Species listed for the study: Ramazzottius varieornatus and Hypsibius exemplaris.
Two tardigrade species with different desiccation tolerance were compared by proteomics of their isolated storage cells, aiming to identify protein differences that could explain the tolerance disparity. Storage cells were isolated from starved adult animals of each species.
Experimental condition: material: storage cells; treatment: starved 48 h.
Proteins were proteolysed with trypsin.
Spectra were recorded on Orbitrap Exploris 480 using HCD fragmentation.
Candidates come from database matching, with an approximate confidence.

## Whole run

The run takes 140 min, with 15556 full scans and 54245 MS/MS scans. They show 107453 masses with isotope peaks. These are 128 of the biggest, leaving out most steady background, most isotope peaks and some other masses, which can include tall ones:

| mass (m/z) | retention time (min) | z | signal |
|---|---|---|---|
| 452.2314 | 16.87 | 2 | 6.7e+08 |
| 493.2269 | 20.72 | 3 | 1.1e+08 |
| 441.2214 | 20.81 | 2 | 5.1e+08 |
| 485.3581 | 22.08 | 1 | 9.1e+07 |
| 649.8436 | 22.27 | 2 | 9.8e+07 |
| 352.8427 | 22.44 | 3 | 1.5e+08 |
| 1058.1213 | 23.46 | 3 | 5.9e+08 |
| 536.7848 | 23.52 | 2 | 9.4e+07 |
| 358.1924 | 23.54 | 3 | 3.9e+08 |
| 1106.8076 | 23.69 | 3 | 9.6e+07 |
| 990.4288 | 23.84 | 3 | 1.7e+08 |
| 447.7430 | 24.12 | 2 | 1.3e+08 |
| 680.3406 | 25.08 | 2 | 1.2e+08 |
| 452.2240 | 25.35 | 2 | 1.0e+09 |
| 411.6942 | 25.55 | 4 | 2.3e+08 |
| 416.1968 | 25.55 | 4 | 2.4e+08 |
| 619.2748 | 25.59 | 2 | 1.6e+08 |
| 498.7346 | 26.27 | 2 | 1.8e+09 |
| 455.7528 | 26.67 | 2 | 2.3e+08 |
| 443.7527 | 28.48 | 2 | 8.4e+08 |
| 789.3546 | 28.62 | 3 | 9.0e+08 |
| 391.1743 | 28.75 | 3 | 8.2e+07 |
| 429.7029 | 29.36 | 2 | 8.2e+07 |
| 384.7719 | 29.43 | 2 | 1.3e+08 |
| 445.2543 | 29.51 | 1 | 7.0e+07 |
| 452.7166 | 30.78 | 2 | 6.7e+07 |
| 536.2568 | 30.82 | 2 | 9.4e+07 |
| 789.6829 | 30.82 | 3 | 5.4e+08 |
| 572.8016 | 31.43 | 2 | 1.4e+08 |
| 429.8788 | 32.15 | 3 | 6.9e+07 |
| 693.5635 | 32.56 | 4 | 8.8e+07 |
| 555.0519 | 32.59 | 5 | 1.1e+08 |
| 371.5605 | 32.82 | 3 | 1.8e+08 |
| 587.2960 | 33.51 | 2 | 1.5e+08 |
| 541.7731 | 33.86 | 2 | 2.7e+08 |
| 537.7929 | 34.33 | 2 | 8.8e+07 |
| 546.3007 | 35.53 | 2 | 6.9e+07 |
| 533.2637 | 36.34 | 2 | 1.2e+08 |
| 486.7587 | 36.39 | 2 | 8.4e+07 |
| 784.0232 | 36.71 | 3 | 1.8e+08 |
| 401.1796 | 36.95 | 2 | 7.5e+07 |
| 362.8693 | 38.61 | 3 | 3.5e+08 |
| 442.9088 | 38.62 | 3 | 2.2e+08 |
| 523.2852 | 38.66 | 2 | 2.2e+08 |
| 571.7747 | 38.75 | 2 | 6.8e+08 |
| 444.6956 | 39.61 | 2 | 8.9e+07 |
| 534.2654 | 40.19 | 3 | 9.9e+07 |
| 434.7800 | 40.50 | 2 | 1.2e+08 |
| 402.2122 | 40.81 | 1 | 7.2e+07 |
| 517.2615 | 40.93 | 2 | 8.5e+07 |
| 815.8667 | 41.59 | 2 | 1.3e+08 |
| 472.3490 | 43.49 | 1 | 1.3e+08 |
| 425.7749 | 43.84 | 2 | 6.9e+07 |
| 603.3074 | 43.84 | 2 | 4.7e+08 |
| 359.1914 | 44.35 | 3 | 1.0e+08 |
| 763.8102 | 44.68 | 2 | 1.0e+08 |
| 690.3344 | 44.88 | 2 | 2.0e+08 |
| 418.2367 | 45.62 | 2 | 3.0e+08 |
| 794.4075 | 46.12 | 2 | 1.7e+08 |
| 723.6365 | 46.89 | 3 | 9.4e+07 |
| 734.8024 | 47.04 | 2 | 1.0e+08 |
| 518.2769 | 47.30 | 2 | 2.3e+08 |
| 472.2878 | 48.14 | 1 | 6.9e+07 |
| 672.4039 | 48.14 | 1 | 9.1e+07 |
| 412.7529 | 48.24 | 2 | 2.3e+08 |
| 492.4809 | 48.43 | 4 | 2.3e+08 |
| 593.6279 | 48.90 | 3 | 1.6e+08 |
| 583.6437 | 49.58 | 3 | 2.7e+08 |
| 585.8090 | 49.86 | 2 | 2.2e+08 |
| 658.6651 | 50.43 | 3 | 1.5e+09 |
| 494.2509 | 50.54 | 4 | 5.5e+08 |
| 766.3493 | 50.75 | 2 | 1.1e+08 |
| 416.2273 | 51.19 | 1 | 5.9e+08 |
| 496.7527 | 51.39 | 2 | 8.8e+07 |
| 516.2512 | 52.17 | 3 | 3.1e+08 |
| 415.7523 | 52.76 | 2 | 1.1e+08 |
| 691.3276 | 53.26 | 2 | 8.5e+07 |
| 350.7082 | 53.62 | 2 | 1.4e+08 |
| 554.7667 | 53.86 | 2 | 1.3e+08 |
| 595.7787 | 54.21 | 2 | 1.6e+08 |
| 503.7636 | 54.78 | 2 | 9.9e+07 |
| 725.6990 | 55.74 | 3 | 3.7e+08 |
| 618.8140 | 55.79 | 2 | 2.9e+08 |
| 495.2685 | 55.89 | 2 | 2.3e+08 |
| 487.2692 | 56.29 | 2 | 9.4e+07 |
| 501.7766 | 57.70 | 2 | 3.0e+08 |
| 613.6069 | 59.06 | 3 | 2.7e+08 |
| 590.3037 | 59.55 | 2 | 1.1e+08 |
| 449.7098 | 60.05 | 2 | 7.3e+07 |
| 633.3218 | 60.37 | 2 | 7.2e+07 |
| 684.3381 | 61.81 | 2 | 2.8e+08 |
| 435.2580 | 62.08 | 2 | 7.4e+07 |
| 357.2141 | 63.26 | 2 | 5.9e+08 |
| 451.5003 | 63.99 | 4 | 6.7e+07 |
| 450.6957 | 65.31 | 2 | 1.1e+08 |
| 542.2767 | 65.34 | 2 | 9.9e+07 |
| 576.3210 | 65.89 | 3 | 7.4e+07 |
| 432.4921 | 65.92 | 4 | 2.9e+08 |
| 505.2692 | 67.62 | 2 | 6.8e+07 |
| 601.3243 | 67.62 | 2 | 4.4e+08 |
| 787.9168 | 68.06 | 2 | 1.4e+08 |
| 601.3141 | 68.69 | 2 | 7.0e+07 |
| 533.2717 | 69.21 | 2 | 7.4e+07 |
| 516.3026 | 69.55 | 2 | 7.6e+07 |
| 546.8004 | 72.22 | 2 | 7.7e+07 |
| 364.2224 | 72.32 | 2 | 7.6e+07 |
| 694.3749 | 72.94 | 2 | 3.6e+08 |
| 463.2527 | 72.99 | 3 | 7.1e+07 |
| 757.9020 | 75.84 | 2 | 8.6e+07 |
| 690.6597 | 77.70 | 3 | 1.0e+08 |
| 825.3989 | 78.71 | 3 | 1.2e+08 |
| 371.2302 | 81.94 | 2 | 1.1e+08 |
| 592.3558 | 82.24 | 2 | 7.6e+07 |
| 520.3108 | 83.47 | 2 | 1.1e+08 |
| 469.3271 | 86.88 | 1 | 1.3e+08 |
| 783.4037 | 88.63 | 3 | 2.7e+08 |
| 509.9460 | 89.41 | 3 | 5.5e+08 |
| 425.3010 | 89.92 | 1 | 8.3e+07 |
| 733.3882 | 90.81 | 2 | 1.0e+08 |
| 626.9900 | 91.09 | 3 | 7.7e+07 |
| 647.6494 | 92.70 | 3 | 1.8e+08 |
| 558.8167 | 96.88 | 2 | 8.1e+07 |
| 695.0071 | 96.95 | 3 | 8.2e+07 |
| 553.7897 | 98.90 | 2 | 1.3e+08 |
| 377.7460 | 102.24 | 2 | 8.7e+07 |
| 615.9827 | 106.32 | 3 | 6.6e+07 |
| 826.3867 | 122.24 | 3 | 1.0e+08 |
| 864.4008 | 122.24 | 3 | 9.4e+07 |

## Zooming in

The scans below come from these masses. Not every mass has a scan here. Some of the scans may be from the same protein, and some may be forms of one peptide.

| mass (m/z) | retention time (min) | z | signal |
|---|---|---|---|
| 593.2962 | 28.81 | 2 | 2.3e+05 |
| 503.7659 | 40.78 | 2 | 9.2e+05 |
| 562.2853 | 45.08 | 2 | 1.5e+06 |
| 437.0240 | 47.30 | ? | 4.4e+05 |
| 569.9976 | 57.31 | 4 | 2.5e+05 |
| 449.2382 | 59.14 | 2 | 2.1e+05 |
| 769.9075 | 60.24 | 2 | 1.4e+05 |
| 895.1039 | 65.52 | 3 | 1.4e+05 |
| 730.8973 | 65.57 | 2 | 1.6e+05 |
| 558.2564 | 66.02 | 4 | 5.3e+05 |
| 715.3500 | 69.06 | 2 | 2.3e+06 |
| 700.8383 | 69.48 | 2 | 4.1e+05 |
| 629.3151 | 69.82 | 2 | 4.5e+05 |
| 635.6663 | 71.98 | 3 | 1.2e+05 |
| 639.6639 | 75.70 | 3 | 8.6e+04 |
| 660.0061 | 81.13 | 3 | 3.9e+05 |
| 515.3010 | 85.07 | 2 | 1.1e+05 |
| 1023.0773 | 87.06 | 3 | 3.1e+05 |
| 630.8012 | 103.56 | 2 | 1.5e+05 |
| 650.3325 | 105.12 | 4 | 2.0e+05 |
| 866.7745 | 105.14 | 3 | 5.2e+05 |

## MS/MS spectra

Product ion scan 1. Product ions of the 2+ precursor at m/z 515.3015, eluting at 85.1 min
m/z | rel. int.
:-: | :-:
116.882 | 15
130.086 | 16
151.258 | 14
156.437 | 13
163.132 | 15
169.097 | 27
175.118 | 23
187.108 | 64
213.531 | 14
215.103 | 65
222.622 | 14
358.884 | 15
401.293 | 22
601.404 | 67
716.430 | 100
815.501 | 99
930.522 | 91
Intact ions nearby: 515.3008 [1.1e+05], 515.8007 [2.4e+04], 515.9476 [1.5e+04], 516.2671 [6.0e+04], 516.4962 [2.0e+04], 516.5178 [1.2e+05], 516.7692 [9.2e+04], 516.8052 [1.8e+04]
Possible sequences:
1. VDVDSIILR (firm)
Source protein: Serine/threonine-protein phosphatase (RvY_14348-1, A0A1D1VR19)
Matched peaks:
y1+: 175.118
a2+: 187.108
b2+: 215.103
y3+: 401.293
y5+: 601.404
y6+: 716.430
y7+: 815.501
y8+: 930.522

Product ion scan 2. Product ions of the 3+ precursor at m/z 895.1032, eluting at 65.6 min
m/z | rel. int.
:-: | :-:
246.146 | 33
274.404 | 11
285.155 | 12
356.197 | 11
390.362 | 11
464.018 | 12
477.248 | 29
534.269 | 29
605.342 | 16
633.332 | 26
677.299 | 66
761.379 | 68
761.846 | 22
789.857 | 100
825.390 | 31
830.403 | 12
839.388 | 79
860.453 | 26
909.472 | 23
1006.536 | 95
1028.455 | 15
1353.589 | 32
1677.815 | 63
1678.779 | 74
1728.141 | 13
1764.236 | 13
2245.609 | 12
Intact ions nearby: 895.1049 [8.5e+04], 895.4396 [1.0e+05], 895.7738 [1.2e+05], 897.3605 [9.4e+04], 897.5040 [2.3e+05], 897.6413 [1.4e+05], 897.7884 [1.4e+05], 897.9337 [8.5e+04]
Possible sequences:
1. (-17.03)-QQHDTLGQHGPGNPAGVPPPGQGVQVQ (tentative)
Source protein: 40S ribosomal protein S3 (RvY_17548-1, A0A1D1W2T8), if the peptide is right
Matched peaks:
y2+: 246.146
internal-QGV: 285.155
internal-PPPGQ: 477.248
internal-PPPGQG: 534.269
b13++: 677.299
b16++: 789.857
b17++: 839.388
y9+: 909.472
y10+: 1006.536
b9+: 1028.455
b13+: 1353.589

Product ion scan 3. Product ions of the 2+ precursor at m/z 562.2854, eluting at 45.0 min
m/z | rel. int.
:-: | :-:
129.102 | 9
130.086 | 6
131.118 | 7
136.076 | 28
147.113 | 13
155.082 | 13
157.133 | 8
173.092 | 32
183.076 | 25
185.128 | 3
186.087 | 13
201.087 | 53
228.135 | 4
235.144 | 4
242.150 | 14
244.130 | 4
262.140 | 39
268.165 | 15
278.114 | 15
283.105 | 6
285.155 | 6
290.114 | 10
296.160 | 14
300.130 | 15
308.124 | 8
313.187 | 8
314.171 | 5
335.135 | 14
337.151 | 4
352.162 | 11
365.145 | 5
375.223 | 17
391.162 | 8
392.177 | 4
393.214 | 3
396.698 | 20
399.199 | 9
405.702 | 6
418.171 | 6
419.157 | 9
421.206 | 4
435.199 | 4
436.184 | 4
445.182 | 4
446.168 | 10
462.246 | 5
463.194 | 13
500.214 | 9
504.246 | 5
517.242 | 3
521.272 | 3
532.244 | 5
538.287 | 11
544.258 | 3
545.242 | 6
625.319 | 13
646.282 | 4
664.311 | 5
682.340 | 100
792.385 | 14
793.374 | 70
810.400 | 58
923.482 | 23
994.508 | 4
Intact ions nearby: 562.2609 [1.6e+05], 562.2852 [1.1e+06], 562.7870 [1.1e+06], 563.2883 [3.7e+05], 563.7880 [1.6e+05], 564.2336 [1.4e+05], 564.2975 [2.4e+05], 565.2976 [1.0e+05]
Possible sequences:
1. EAIQGSYIDK (firm)
Source protein: Small ribosomal subunit protein uS17 (RvY_10245-1, A0A1D1VJW9)
Matched peaks:
y1-H2O+: 129.102
y1-NH3+: 130.086
immonium Y: 136.076
y1+: 147.113
internal-AI-CO: 157.133
a2+: 173.092
b2-H2O+: 183.076
internal-AI: 185.128
internal-QG: 186.087
b2+: 201.087
internal-IQ: 242.150
y2-H2O+: 244.130
y2+: 262.140
internal-GSY-H2O: 290.114
b3-H2O+: 296.160
internal-GSY: 308.124
internal-AIQ: 313.187
b3+: 314.171
y3+: 375.223
y7-H2O++: 396.698
y7++: 405.702
internal-GSYI: 421.206
internal-QGSY: 436.184
y8++: 462.246
y4+: 538.287
y5+: 625.319
y6+: 682.340
y7-H2O+: 792.385
y7-NH3+: 793.374
y7+: 810.400
y8+: 923.482

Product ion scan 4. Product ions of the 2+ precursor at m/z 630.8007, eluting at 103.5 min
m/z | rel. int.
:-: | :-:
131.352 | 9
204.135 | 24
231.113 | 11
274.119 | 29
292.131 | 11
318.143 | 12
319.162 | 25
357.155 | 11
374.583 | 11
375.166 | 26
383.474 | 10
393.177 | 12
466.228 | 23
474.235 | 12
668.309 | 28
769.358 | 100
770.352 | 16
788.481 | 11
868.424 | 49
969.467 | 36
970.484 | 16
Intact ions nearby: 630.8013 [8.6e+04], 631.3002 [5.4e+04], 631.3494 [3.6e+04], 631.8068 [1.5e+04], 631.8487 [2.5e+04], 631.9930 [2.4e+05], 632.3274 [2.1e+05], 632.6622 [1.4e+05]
Possible sequences:
1. GSFTVTCVFDGK (firm)
Source protein: Glycosyl hydrolase family 38 C-terminal domain-containing protein (RvY_05846-1, A0A1D1V330)
Matched peaks:
y2+: 204.135
b3-H2O+: 274.119
b3+: 292.131
y3+: 319.162
b4-H2O+: 375.166
b4+: 393.177
y4+: 466.228
b5-H2O+: 474.235
y6+: 668.309
y7+: 769.358
y8+: 868.424
y9+: 969.467

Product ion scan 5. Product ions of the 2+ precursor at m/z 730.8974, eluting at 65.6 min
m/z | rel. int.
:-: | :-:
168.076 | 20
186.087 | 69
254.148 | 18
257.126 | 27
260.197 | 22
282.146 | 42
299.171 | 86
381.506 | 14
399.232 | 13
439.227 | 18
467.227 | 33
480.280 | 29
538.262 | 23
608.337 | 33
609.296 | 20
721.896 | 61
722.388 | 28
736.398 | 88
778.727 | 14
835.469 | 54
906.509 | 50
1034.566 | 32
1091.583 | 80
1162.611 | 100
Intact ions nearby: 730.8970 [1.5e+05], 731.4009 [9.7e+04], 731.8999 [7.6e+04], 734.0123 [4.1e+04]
Possible sequences:
1. QGIAGGAAVGAGAGYLK (firm)
Source protein: Glycine zipper domain-containing protein (RvY_13330-1, A0A1D1VMG6)
Matched peaks:
b2-H2O+: 168.076
b2+: 186.087
internal-AGGA: 257.126
y2+: 260.197
b3-NH3+: 282.146
b3+: 299.171
b6-NH3+: 467.227
y4+: 480.280
b7-NH3+: 538.262
y6+: 608.337
b8-NH3+: 609.296
parent-H2O++: 721.896
parent-NH3++: 722.388
y8+: 736.398
y9+: 835.469
y10+: 906.509
y12+: 1034.566
y13+: 1091.583
y14+: 1162.611

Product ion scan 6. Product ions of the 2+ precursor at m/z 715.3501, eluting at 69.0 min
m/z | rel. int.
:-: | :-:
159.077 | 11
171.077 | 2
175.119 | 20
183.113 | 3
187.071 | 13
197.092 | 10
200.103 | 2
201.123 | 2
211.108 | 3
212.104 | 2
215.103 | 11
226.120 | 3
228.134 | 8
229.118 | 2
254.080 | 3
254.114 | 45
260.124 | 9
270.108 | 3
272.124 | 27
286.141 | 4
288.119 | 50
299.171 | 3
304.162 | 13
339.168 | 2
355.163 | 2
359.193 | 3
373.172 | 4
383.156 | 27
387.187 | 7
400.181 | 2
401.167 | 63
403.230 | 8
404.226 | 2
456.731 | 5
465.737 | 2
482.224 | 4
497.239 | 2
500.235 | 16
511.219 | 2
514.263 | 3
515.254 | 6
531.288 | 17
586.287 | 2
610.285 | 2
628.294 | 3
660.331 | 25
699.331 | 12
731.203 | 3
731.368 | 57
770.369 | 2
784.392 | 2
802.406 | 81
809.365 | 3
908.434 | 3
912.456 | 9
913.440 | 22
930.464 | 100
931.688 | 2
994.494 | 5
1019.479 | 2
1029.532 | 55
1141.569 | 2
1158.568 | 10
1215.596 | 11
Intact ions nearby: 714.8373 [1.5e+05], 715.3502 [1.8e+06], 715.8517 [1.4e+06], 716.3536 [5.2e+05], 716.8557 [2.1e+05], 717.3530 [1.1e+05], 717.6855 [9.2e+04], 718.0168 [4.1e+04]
Possible sequences:
1. (+42.01)-ATGEVQAAEQVER (firm)
Source protein: Small ribosomal subunit protein uS17 (RvY_10245-1, A0A1D1VJW9)
Matched peaks:
internal-TG: 159.077
y1+: 175.119
internal-GE: 187.071
b2-H2O+: 197.092
internal-QA: 200.103
internal-EV-CO: 201.123
internal-EV-H2O: 211.108
b2+: 215.103
internal-VQ: 228.134
internal-EV: 229.118
b3-H2O+: 254.114
internal-TGE-H2O: 270.108
b3+: 272.124
internal-GEV: 286.141
internal-TGE: 288.119
internal-VQA: 299.171
y2+: 304.162
a4+: 373.172
b4-H2O+: 383.156
internal-TGEV: 387.187
internal-QAAE: 400.181
b4+: 401.167
y3+: 403.230
y8-H2O++: 456.731
y8++: 465.737
b5-H2O+: 482.224
b5+: 500.235
y4-NH3+: 514.263
y4+: 531.288
b6-H2O+: 610.285
b6+: 628.294
y5+: 660.331
b7+: 699.331
y6+: 731.368
b8+: 770.369
y7-H2O+: 784.392
y7+: 802.406
y8-H2O+: 912.456
y8-NH3+: 913.440
y8+: 930.464
y9+: 1029.532
y10+: 1158.568
y11+: 1215.596

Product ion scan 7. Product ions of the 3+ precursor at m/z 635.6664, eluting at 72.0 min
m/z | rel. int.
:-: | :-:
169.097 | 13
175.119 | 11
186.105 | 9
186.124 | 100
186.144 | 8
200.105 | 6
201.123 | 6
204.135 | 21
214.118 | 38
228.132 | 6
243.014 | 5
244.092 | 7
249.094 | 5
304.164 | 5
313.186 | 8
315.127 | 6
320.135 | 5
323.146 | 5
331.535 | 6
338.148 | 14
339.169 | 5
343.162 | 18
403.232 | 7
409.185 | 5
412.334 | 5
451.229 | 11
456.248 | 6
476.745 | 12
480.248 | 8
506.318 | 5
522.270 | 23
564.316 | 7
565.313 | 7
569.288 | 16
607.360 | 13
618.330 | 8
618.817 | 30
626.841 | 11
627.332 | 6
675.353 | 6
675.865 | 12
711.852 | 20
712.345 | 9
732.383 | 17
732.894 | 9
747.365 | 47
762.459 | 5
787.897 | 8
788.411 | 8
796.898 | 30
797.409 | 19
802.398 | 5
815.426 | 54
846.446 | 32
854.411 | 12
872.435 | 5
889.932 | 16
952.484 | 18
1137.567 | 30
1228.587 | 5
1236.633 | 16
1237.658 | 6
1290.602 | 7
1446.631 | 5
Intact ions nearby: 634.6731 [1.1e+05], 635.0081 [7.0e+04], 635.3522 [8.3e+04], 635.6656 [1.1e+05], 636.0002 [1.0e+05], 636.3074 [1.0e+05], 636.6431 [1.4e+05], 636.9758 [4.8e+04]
Possible sequences:
1. NVVENLVGQHPVTDVER (firm)
Source protein: BEACH-type PH domain-containing protein (RvY_11347-1, A0A1D1VPN5)
Matched peaks:
y1+: 175.119
a2+: 186.124
internal-VT: 201.123
b2+: 214.118
internal-NL: 228.132
internal-EN: 244.092
y2+: 304.164
b3+: 313.186
internal-GQH: 323.146
internal-VEN: 343.162
y3+: 403.232
internal-VENL: 456.248
y8++: 476.745
y10++: 569.288
y11++: 618.817
y12++: 675.353
y13++: 732.383
y14-H2O++: 787.897
y14++: 796.898
y7-H2O+: 797.409
y7+: 815.426
y15++: 846.446
y8+: 952.484
y10+: 1137.567
y11+: 1236.633

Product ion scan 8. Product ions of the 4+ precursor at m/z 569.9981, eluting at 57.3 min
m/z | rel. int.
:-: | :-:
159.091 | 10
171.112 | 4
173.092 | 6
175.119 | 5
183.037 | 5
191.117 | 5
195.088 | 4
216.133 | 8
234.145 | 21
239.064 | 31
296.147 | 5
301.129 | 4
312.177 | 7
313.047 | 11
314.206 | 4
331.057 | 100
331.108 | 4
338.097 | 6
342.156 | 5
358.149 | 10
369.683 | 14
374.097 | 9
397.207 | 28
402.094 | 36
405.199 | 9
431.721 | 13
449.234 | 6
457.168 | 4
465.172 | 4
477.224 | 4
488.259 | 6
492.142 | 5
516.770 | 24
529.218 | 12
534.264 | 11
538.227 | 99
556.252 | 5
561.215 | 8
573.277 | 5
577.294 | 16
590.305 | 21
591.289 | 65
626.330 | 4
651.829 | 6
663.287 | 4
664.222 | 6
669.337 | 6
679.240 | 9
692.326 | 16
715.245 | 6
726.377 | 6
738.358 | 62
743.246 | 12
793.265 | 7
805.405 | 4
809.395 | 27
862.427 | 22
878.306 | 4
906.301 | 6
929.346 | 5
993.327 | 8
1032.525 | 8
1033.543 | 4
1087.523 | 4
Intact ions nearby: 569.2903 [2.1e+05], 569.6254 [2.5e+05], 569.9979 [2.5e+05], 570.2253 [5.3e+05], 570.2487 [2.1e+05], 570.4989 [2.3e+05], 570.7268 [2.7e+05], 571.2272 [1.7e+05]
Possible sequences:
1. TAM(+15.99)NDDEM(+15.99)SAFGLGLDGAHHR (firm)
Source protein: Uncharacterized protein (RvY_03585-1, A0A1D1UVP7)
Matched peaks:
b2+: 173.092
y1+: 175.119
y2+: 312.177
y8++: 431.721
y3+: 449.234
y9++: 488.259
y10++: 516.770
y5+: 577.294
y11++: 590.305
b6+: 664.222
y13++: 669.337
y6+: 692.326
b7+: 793.265
y7+: 805.405
y8+: 862.427
y10+: 1032.525

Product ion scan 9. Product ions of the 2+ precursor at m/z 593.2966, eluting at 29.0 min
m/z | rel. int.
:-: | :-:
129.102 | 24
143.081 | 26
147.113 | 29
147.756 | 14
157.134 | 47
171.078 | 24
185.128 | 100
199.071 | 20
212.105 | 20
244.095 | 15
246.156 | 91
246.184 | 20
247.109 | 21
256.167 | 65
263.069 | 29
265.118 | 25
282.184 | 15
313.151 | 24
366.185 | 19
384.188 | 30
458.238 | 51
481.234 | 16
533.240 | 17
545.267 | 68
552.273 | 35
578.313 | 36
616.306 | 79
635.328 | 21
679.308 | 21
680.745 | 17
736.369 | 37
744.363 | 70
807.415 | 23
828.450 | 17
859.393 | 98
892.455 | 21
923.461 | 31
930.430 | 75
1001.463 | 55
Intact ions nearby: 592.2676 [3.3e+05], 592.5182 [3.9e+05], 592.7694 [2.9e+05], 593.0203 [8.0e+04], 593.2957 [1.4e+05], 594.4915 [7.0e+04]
Possible sequences:
1. LAAADQASPDAR (firm)
Source protein: Uncharacterized protein (RvY_03585-1, A0A1D1UVP7)
Matched peaks:
internal-AA: 143.081
a2+: 157.134
b2+: 185.128
internal-DQ: 244.095
y2+: 246.156
b3+: 256.167
internal-QASP: 384.188
y4+: 458.238
y5+: 545.267
b6-H2O+: 552.273
y6+: 616.306
y7+: 744.363
y8+: 859.393
y9+: 930.430
y10+: 1001.463

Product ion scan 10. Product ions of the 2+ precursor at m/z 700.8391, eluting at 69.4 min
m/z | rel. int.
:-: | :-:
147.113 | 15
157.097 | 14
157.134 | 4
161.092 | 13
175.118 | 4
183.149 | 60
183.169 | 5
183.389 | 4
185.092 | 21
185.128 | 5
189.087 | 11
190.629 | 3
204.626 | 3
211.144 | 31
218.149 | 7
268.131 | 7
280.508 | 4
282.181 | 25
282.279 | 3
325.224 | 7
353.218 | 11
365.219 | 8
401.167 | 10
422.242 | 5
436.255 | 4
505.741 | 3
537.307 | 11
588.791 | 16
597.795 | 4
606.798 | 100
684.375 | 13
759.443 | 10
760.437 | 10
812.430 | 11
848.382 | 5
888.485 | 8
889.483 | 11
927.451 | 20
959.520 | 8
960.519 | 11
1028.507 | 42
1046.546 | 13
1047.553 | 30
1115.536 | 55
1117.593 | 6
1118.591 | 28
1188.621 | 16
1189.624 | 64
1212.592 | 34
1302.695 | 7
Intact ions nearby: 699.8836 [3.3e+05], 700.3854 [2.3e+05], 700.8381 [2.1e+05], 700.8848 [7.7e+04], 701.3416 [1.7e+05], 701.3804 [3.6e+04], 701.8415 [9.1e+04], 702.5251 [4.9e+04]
Possible sequences:
1. STPSTDQFTAFAK (firm)
Source protein: Glycosyl hydrolase family 38 C-terminal domain-containing protein (RvY_05846-1, A0A1D1V330)
Matched peaks:
y1+: 147.113
internal-PS-CO: 157.097
a2+: 161.092
internal-PS: 185.092
b2+: 189.087
y2+: 218.149
b3-H2O+: 268.131
y3+: 365.219
internal-PSTD: 401.167
y4+: 436.255
y5+: 537.307
y11-H2O++: 597.795
y11++: 606.798
y6+: 684.375
y7+: 812.430
y8+: 927.451
y9+: 1028.507
y10+: 1115.536
y11+: 1212.592

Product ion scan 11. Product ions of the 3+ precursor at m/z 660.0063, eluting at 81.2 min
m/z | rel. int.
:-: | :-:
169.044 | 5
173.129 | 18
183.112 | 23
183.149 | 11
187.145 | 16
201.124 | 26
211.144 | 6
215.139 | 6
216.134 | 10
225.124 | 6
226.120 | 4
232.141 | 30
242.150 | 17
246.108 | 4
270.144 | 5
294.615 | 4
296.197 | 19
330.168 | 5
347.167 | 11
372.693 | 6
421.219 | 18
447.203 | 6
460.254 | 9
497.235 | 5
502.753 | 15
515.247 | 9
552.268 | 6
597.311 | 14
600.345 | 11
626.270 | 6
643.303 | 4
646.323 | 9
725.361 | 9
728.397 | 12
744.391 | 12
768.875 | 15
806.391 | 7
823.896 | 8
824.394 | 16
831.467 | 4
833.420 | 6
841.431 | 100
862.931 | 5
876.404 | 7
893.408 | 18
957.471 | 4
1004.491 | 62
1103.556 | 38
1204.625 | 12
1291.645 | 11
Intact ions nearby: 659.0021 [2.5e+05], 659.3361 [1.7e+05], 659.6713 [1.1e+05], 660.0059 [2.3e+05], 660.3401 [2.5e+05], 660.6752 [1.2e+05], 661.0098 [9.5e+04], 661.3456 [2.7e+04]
Possible sequences:
1. VTLQSGTSTVYPFHLDGR (firm)
Source protein: Glycosyl hydrolase family 38 C-terminal domain-containing protein (RvY_05846-1, A0A1D1V330)
Matched peaks:
a2+: 173.129
b2-H2O+: 183.112
internal-TL-CO: 187.145
b2+: 201.124
internal-TL: 215.139
y2+: 232.141
internal-LQ: 242.150
internal-SGT: 246.108
b3-H2O+: 296.197
y3+: 347.167
y6++: 372.693
y7++: 421.219
y4+: 460.254
y8++: 502.753
y5+: 597.311
y11++: 646.323
y13++: 725.361
y14++: 768.875
y15-H2O++: 823.896
y7+: 841.431
y8+: 1004.491
y9+: 1103.556
y10+: 1204.625
y11+: 1291.645

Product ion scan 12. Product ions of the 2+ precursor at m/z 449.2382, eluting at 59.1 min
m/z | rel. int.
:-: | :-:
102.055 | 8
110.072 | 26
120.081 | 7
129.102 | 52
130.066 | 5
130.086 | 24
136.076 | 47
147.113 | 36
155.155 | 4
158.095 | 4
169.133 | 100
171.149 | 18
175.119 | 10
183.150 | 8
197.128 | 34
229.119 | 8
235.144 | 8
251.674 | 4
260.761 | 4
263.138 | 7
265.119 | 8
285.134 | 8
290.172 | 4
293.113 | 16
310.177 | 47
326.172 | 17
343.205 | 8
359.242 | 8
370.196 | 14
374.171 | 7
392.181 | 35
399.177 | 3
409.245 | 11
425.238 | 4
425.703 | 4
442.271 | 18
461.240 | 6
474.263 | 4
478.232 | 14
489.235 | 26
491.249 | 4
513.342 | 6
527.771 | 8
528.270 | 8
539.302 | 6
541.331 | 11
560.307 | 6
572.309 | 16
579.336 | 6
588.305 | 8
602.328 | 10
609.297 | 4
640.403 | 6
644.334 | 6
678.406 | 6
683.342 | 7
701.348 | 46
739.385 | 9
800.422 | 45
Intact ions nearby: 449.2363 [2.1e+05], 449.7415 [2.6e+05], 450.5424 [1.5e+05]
Possible sequences:
1. PVEYVYK (firm)
Source protein: Glycosyl hydrolase family 38 C-terminal domain-containing protein (RvY_05846-1, A0A1D1V330)
Matched peaks:
immonium E: 102.055
y1-H2O+: 129.102
y1-NH3+: 130.086
immonium Y: 136.076
y1+: 147.113
a2+: 169.133
b2+: 197.128
internal-VE: 229.119
internal-YV-CO: 235.144
internal-YV: 263.138
internal-EY-CO: 265.119
internal-EY: 293.113
y2+: 310.177
b3+: 326.172
internal-VEY-H2O: 374.171
internal-VEY: 392.181
y3+: 409.245
a4+: 461.240
b4+: 489.235
internal-VEYV: 491.249
a5+: 560.307
y4+: 572.309
b5+: 588.305
y5-H2O+: 683.342
y5+: 701.348
y6+: 800.422

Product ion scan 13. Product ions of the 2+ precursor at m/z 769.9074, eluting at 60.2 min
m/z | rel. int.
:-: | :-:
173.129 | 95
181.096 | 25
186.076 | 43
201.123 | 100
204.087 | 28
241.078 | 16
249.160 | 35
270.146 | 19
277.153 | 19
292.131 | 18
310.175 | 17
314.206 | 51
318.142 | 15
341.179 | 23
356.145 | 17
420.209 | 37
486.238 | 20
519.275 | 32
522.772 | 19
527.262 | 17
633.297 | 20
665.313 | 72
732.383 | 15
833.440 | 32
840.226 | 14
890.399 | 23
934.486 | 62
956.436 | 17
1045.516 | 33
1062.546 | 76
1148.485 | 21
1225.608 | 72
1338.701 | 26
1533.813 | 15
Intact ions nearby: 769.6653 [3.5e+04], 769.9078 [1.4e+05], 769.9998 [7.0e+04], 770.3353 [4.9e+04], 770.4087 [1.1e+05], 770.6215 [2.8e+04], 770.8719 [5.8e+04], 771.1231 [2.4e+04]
Possible sequences:
1. TVLYQTTNVVGTDK (firm)
Source protein: Glycosyl hydrolase family 38 C-terminal domain-containing protein (RvY_05846-1, A0A1D1V330)
Matched peaks:
a2+: 173.129
b2+: 201.123
internal-LY-CO: 249.160
internal-LY: 277.153
internal-YQ: 292.131
b3+: 314.206
y4+: 420.209
y5+: 519.275
y10-H2O++: 522.772
y7+: 732.383
y8+: 833.440
y9+: 934.486
y10-NH3+: 1045.516
y10+: 1062.546
y11+: 1225.608
y12+: 1338.701

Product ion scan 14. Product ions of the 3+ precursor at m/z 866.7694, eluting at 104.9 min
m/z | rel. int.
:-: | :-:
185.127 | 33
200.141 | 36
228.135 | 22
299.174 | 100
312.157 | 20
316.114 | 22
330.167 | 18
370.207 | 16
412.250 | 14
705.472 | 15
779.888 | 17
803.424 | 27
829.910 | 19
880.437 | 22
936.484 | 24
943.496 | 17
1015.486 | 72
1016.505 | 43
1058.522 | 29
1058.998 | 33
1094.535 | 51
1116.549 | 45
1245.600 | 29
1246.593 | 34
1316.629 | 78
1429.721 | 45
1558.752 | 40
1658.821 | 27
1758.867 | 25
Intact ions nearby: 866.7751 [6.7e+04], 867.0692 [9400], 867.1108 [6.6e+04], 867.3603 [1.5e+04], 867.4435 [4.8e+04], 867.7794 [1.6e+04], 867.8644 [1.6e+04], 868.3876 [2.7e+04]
Possible sequences:
1. LANLAEDITVEIAETPDHTYVQR (firm)
Source protein: Glycosyl hydrolase family 38 C-terminal domain-containing protein (RvY_05846-1, A0A1D1V330)
Matched peaks:
b2+: 185.127
internal-NL-CO: 200.141
internal-NL: 228.135
b3+: 299.174
internal-DIT-H2O: 312.157
internal-AED: 316.114
internal-DIT: 330.167
b4+: 412.250
y13++: 779.888
y6+: 803.424
y16++: 936.484
y8+: 1015.486
y18++: 1058.522
y9+: 1116.549
y10+: 1245.600
y10+ isotope: 1246.593
y11+: 1316.629
y12+: 1429.721
y13+: 1558.752
y15+: 1758.867

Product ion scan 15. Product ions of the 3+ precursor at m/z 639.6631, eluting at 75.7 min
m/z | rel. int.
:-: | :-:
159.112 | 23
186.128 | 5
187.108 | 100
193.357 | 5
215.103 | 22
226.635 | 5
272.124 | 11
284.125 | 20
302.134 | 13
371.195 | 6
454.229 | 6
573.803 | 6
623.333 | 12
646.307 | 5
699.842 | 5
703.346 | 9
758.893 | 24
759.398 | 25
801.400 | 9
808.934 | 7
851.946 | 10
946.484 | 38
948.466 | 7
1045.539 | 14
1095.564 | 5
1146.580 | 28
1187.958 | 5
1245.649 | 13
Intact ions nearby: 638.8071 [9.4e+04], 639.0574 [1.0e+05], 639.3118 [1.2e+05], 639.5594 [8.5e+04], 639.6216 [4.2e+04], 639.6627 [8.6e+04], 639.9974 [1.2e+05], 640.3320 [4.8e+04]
Possible sequences:
1. DVSVGDVVTVGEC(+57.02)RPLSK (good)
Source protein: Small ribosomal subunit protein uS17 (RvY_10245-1, A0A1D1VJW9)
Matched peaks:
a2+: 187.108
b2+: 215.103
internal-VGD: 272.124
b3-H2O+: 284.125
b3+: 302.134
internal-VGDV: 371.195
y10++: 573.803
y11++: 623.333
y14++: 758.893
y14++ isotope: 759.398
y16++: 851.946
y8+: 946.484
y9+: 1045.539
y10+: 1146.580
y11+: 1245.649

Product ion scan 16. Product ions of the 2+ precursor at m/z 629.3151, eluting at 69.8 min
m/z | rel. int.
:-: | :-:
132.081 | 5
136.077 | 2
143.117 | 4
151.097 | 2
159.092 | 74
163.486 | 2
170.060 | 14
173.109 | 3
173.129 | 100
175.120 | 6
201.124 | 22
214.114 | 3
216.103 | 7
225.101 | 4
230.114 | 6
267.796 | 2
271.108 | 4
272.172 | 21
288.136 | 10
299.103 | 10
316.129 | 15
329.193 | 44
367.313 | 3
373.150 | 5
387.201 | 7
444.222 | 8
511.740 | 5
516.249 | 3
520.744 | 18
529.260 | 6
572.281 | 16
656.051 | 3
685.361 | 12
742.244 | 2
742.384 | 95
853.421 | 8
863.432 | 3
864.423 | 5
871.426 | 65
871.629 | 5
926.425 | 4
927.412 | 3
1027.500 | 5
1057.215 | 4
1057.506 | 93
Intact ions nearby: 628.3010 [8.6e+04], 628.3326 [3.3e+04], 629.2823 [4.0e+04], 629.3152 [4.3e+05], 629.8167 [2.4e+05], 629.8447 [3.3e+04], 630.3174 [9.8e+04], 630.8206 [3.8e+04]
Possible sequences:
1. TVWEGLQDGPR (firm)
Source protein: Glycosyl hydrolase family 38 C-terminal domain-containing protein (RvY_05846-1, A0A1D1V330)
Matched peaks:
immonium W: 159.092
a2+: 173.129
y1+: 175.120
b2+: 201.124
y2+: 272.172
internal-WE-CO: 288.136
internal-WE: 316.129
y3+: 329.193
internal-WEG: 373.150
b3+: 387.201
y4+: 444.222
b4+: 516.249
y9-NH3++: 520.744
y9++: 529.260
y5+: 572.281
y6+: 685.361
y7+: 742.384
y8-H2O+: 853.421
y8+: 871.426
y9+: 1057.506

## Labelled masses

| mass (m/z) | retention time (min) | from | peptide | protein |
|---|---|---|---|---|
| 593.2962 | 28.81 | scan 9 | LAAADQASPDAR | Uncharacterized protein (A0A1D1UVP7) |
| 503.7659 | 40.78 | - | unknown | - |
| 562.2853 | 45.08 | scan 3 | EAIQGSYIDK | Small ribosomal subunit protein uS17 (A0A1D1VJW9) |
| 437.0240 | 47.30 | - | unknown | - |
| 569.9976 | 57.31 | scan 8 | TAM(+15.99)NDDEM(+15.99)SAFGLGLDGAHHR | Uncharacterized protein (A0A1D1UVP7) |
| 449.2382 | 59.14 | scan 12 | PVEYVYK | Glycosyl hydrolase family 38 C-terminal domain-containing protein (A0A1D1V330) |
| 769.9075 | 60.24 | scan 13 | TVLYQTTNVVGTDK | Glycosyl hydrolase family 38 C-terminal domain-containing protein (A0A1D1V330) |
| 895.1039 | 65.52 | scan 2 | (-17.03)-QQHDTLGQHGPGNPAGVPPPGQGVQVQ (uncertain) | 40S ribosomal protein S3 (A0A1D1W2T8), if the peptide is right |
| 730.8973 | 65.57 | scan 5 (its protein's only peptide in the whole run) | QGIAGGAAVGAGAGYLK | Glycine zipper domain-containing protein (A0A1D1VMG6) (rests on one peptide) |
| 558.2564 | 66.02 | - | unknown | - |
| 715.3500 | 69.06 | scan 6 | (+42.01)-ATGEVQAAEQVER | Small ribosomal subunit protein uS17 (A0A1D1VJW9) |
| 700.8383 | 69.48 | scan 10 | STPSTDQFTAFAK | Glycosyl hydrolase family 38 C-terminal domain-containing protein (A0A1D1V330) |
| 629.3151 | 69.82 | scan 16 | TVWEGLQDGPR | Glycosyl hydrolase family 38 C-terminal domain-containing protein (A0A1D1V330) |
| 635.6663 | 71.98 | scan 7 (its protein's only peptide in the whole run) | NVVENLVGQHPVTDVER | BEACH-type PH domain-containing protein (A0A1D1VPN5) (rests on one peptide) |
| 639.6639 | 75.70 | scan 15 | DVSVGDVVTVGEC(+57.02)RPLSK | Small ribosomal subunit protein uS17 (A0A1D1VJW9) |
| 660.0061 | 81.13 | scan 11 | VTLQSGTSTVYPFHLDGR | Glycosyl hydrolase family 38 C-terminal domain-containing protein (A0A1D1V330) |
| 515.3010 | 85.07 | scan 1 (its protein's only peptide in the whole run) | VDVDSIILR | Serine/threonine-protein phosphatase (A0A1D1VR19) (rests on one peptide) |
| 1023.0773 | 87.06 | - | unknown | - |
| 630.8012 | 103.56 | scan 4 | GSFTVTCVFDGK | Glycosyl hydrolase family 38 C-terminal domain-containing protein (A0A1D1V330) |
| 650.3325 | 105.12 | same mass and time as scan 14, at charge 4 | LANLAEDITVEIAETPDHTYVQR | Glycosyl hydrolase family 38 C-terminal domain-containing protein (A0A1D1V330) |
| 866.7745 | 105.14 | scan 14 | LANLAEDITVEIAETPDHTYVQR | Glycosyl hydrolase family 38 C-terminal domain-containing protein (A0A1D1V330) |

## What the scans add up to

- Scans 3, 6 and 15: 3 peptides of Small ribosomal subunit protein uS17 (RvY_10245-1, A0A1D1VJW9). These scans cover residues 2-14, 52-61 and 122-139 of its 161 residues.
- Scans 4, 10, 11, 12, 13, 14 and 16: 7 peptides of Glycosyl hydrolase family 38 C-terminal domain-containing protein (RvY_05846-1, A0A1D1V330). These scans cover residues 110-116, 138-149, 218-235, 258-271, 313-325, 329-351 and 396-406 of its 442 residues.
- Scans 8 and 9: 2 peptides of Uncharacterized protein (RvY_03585-1, A0A1D1UVP7). These scans cover residues 42-53 and 150-170 of its 234 residues.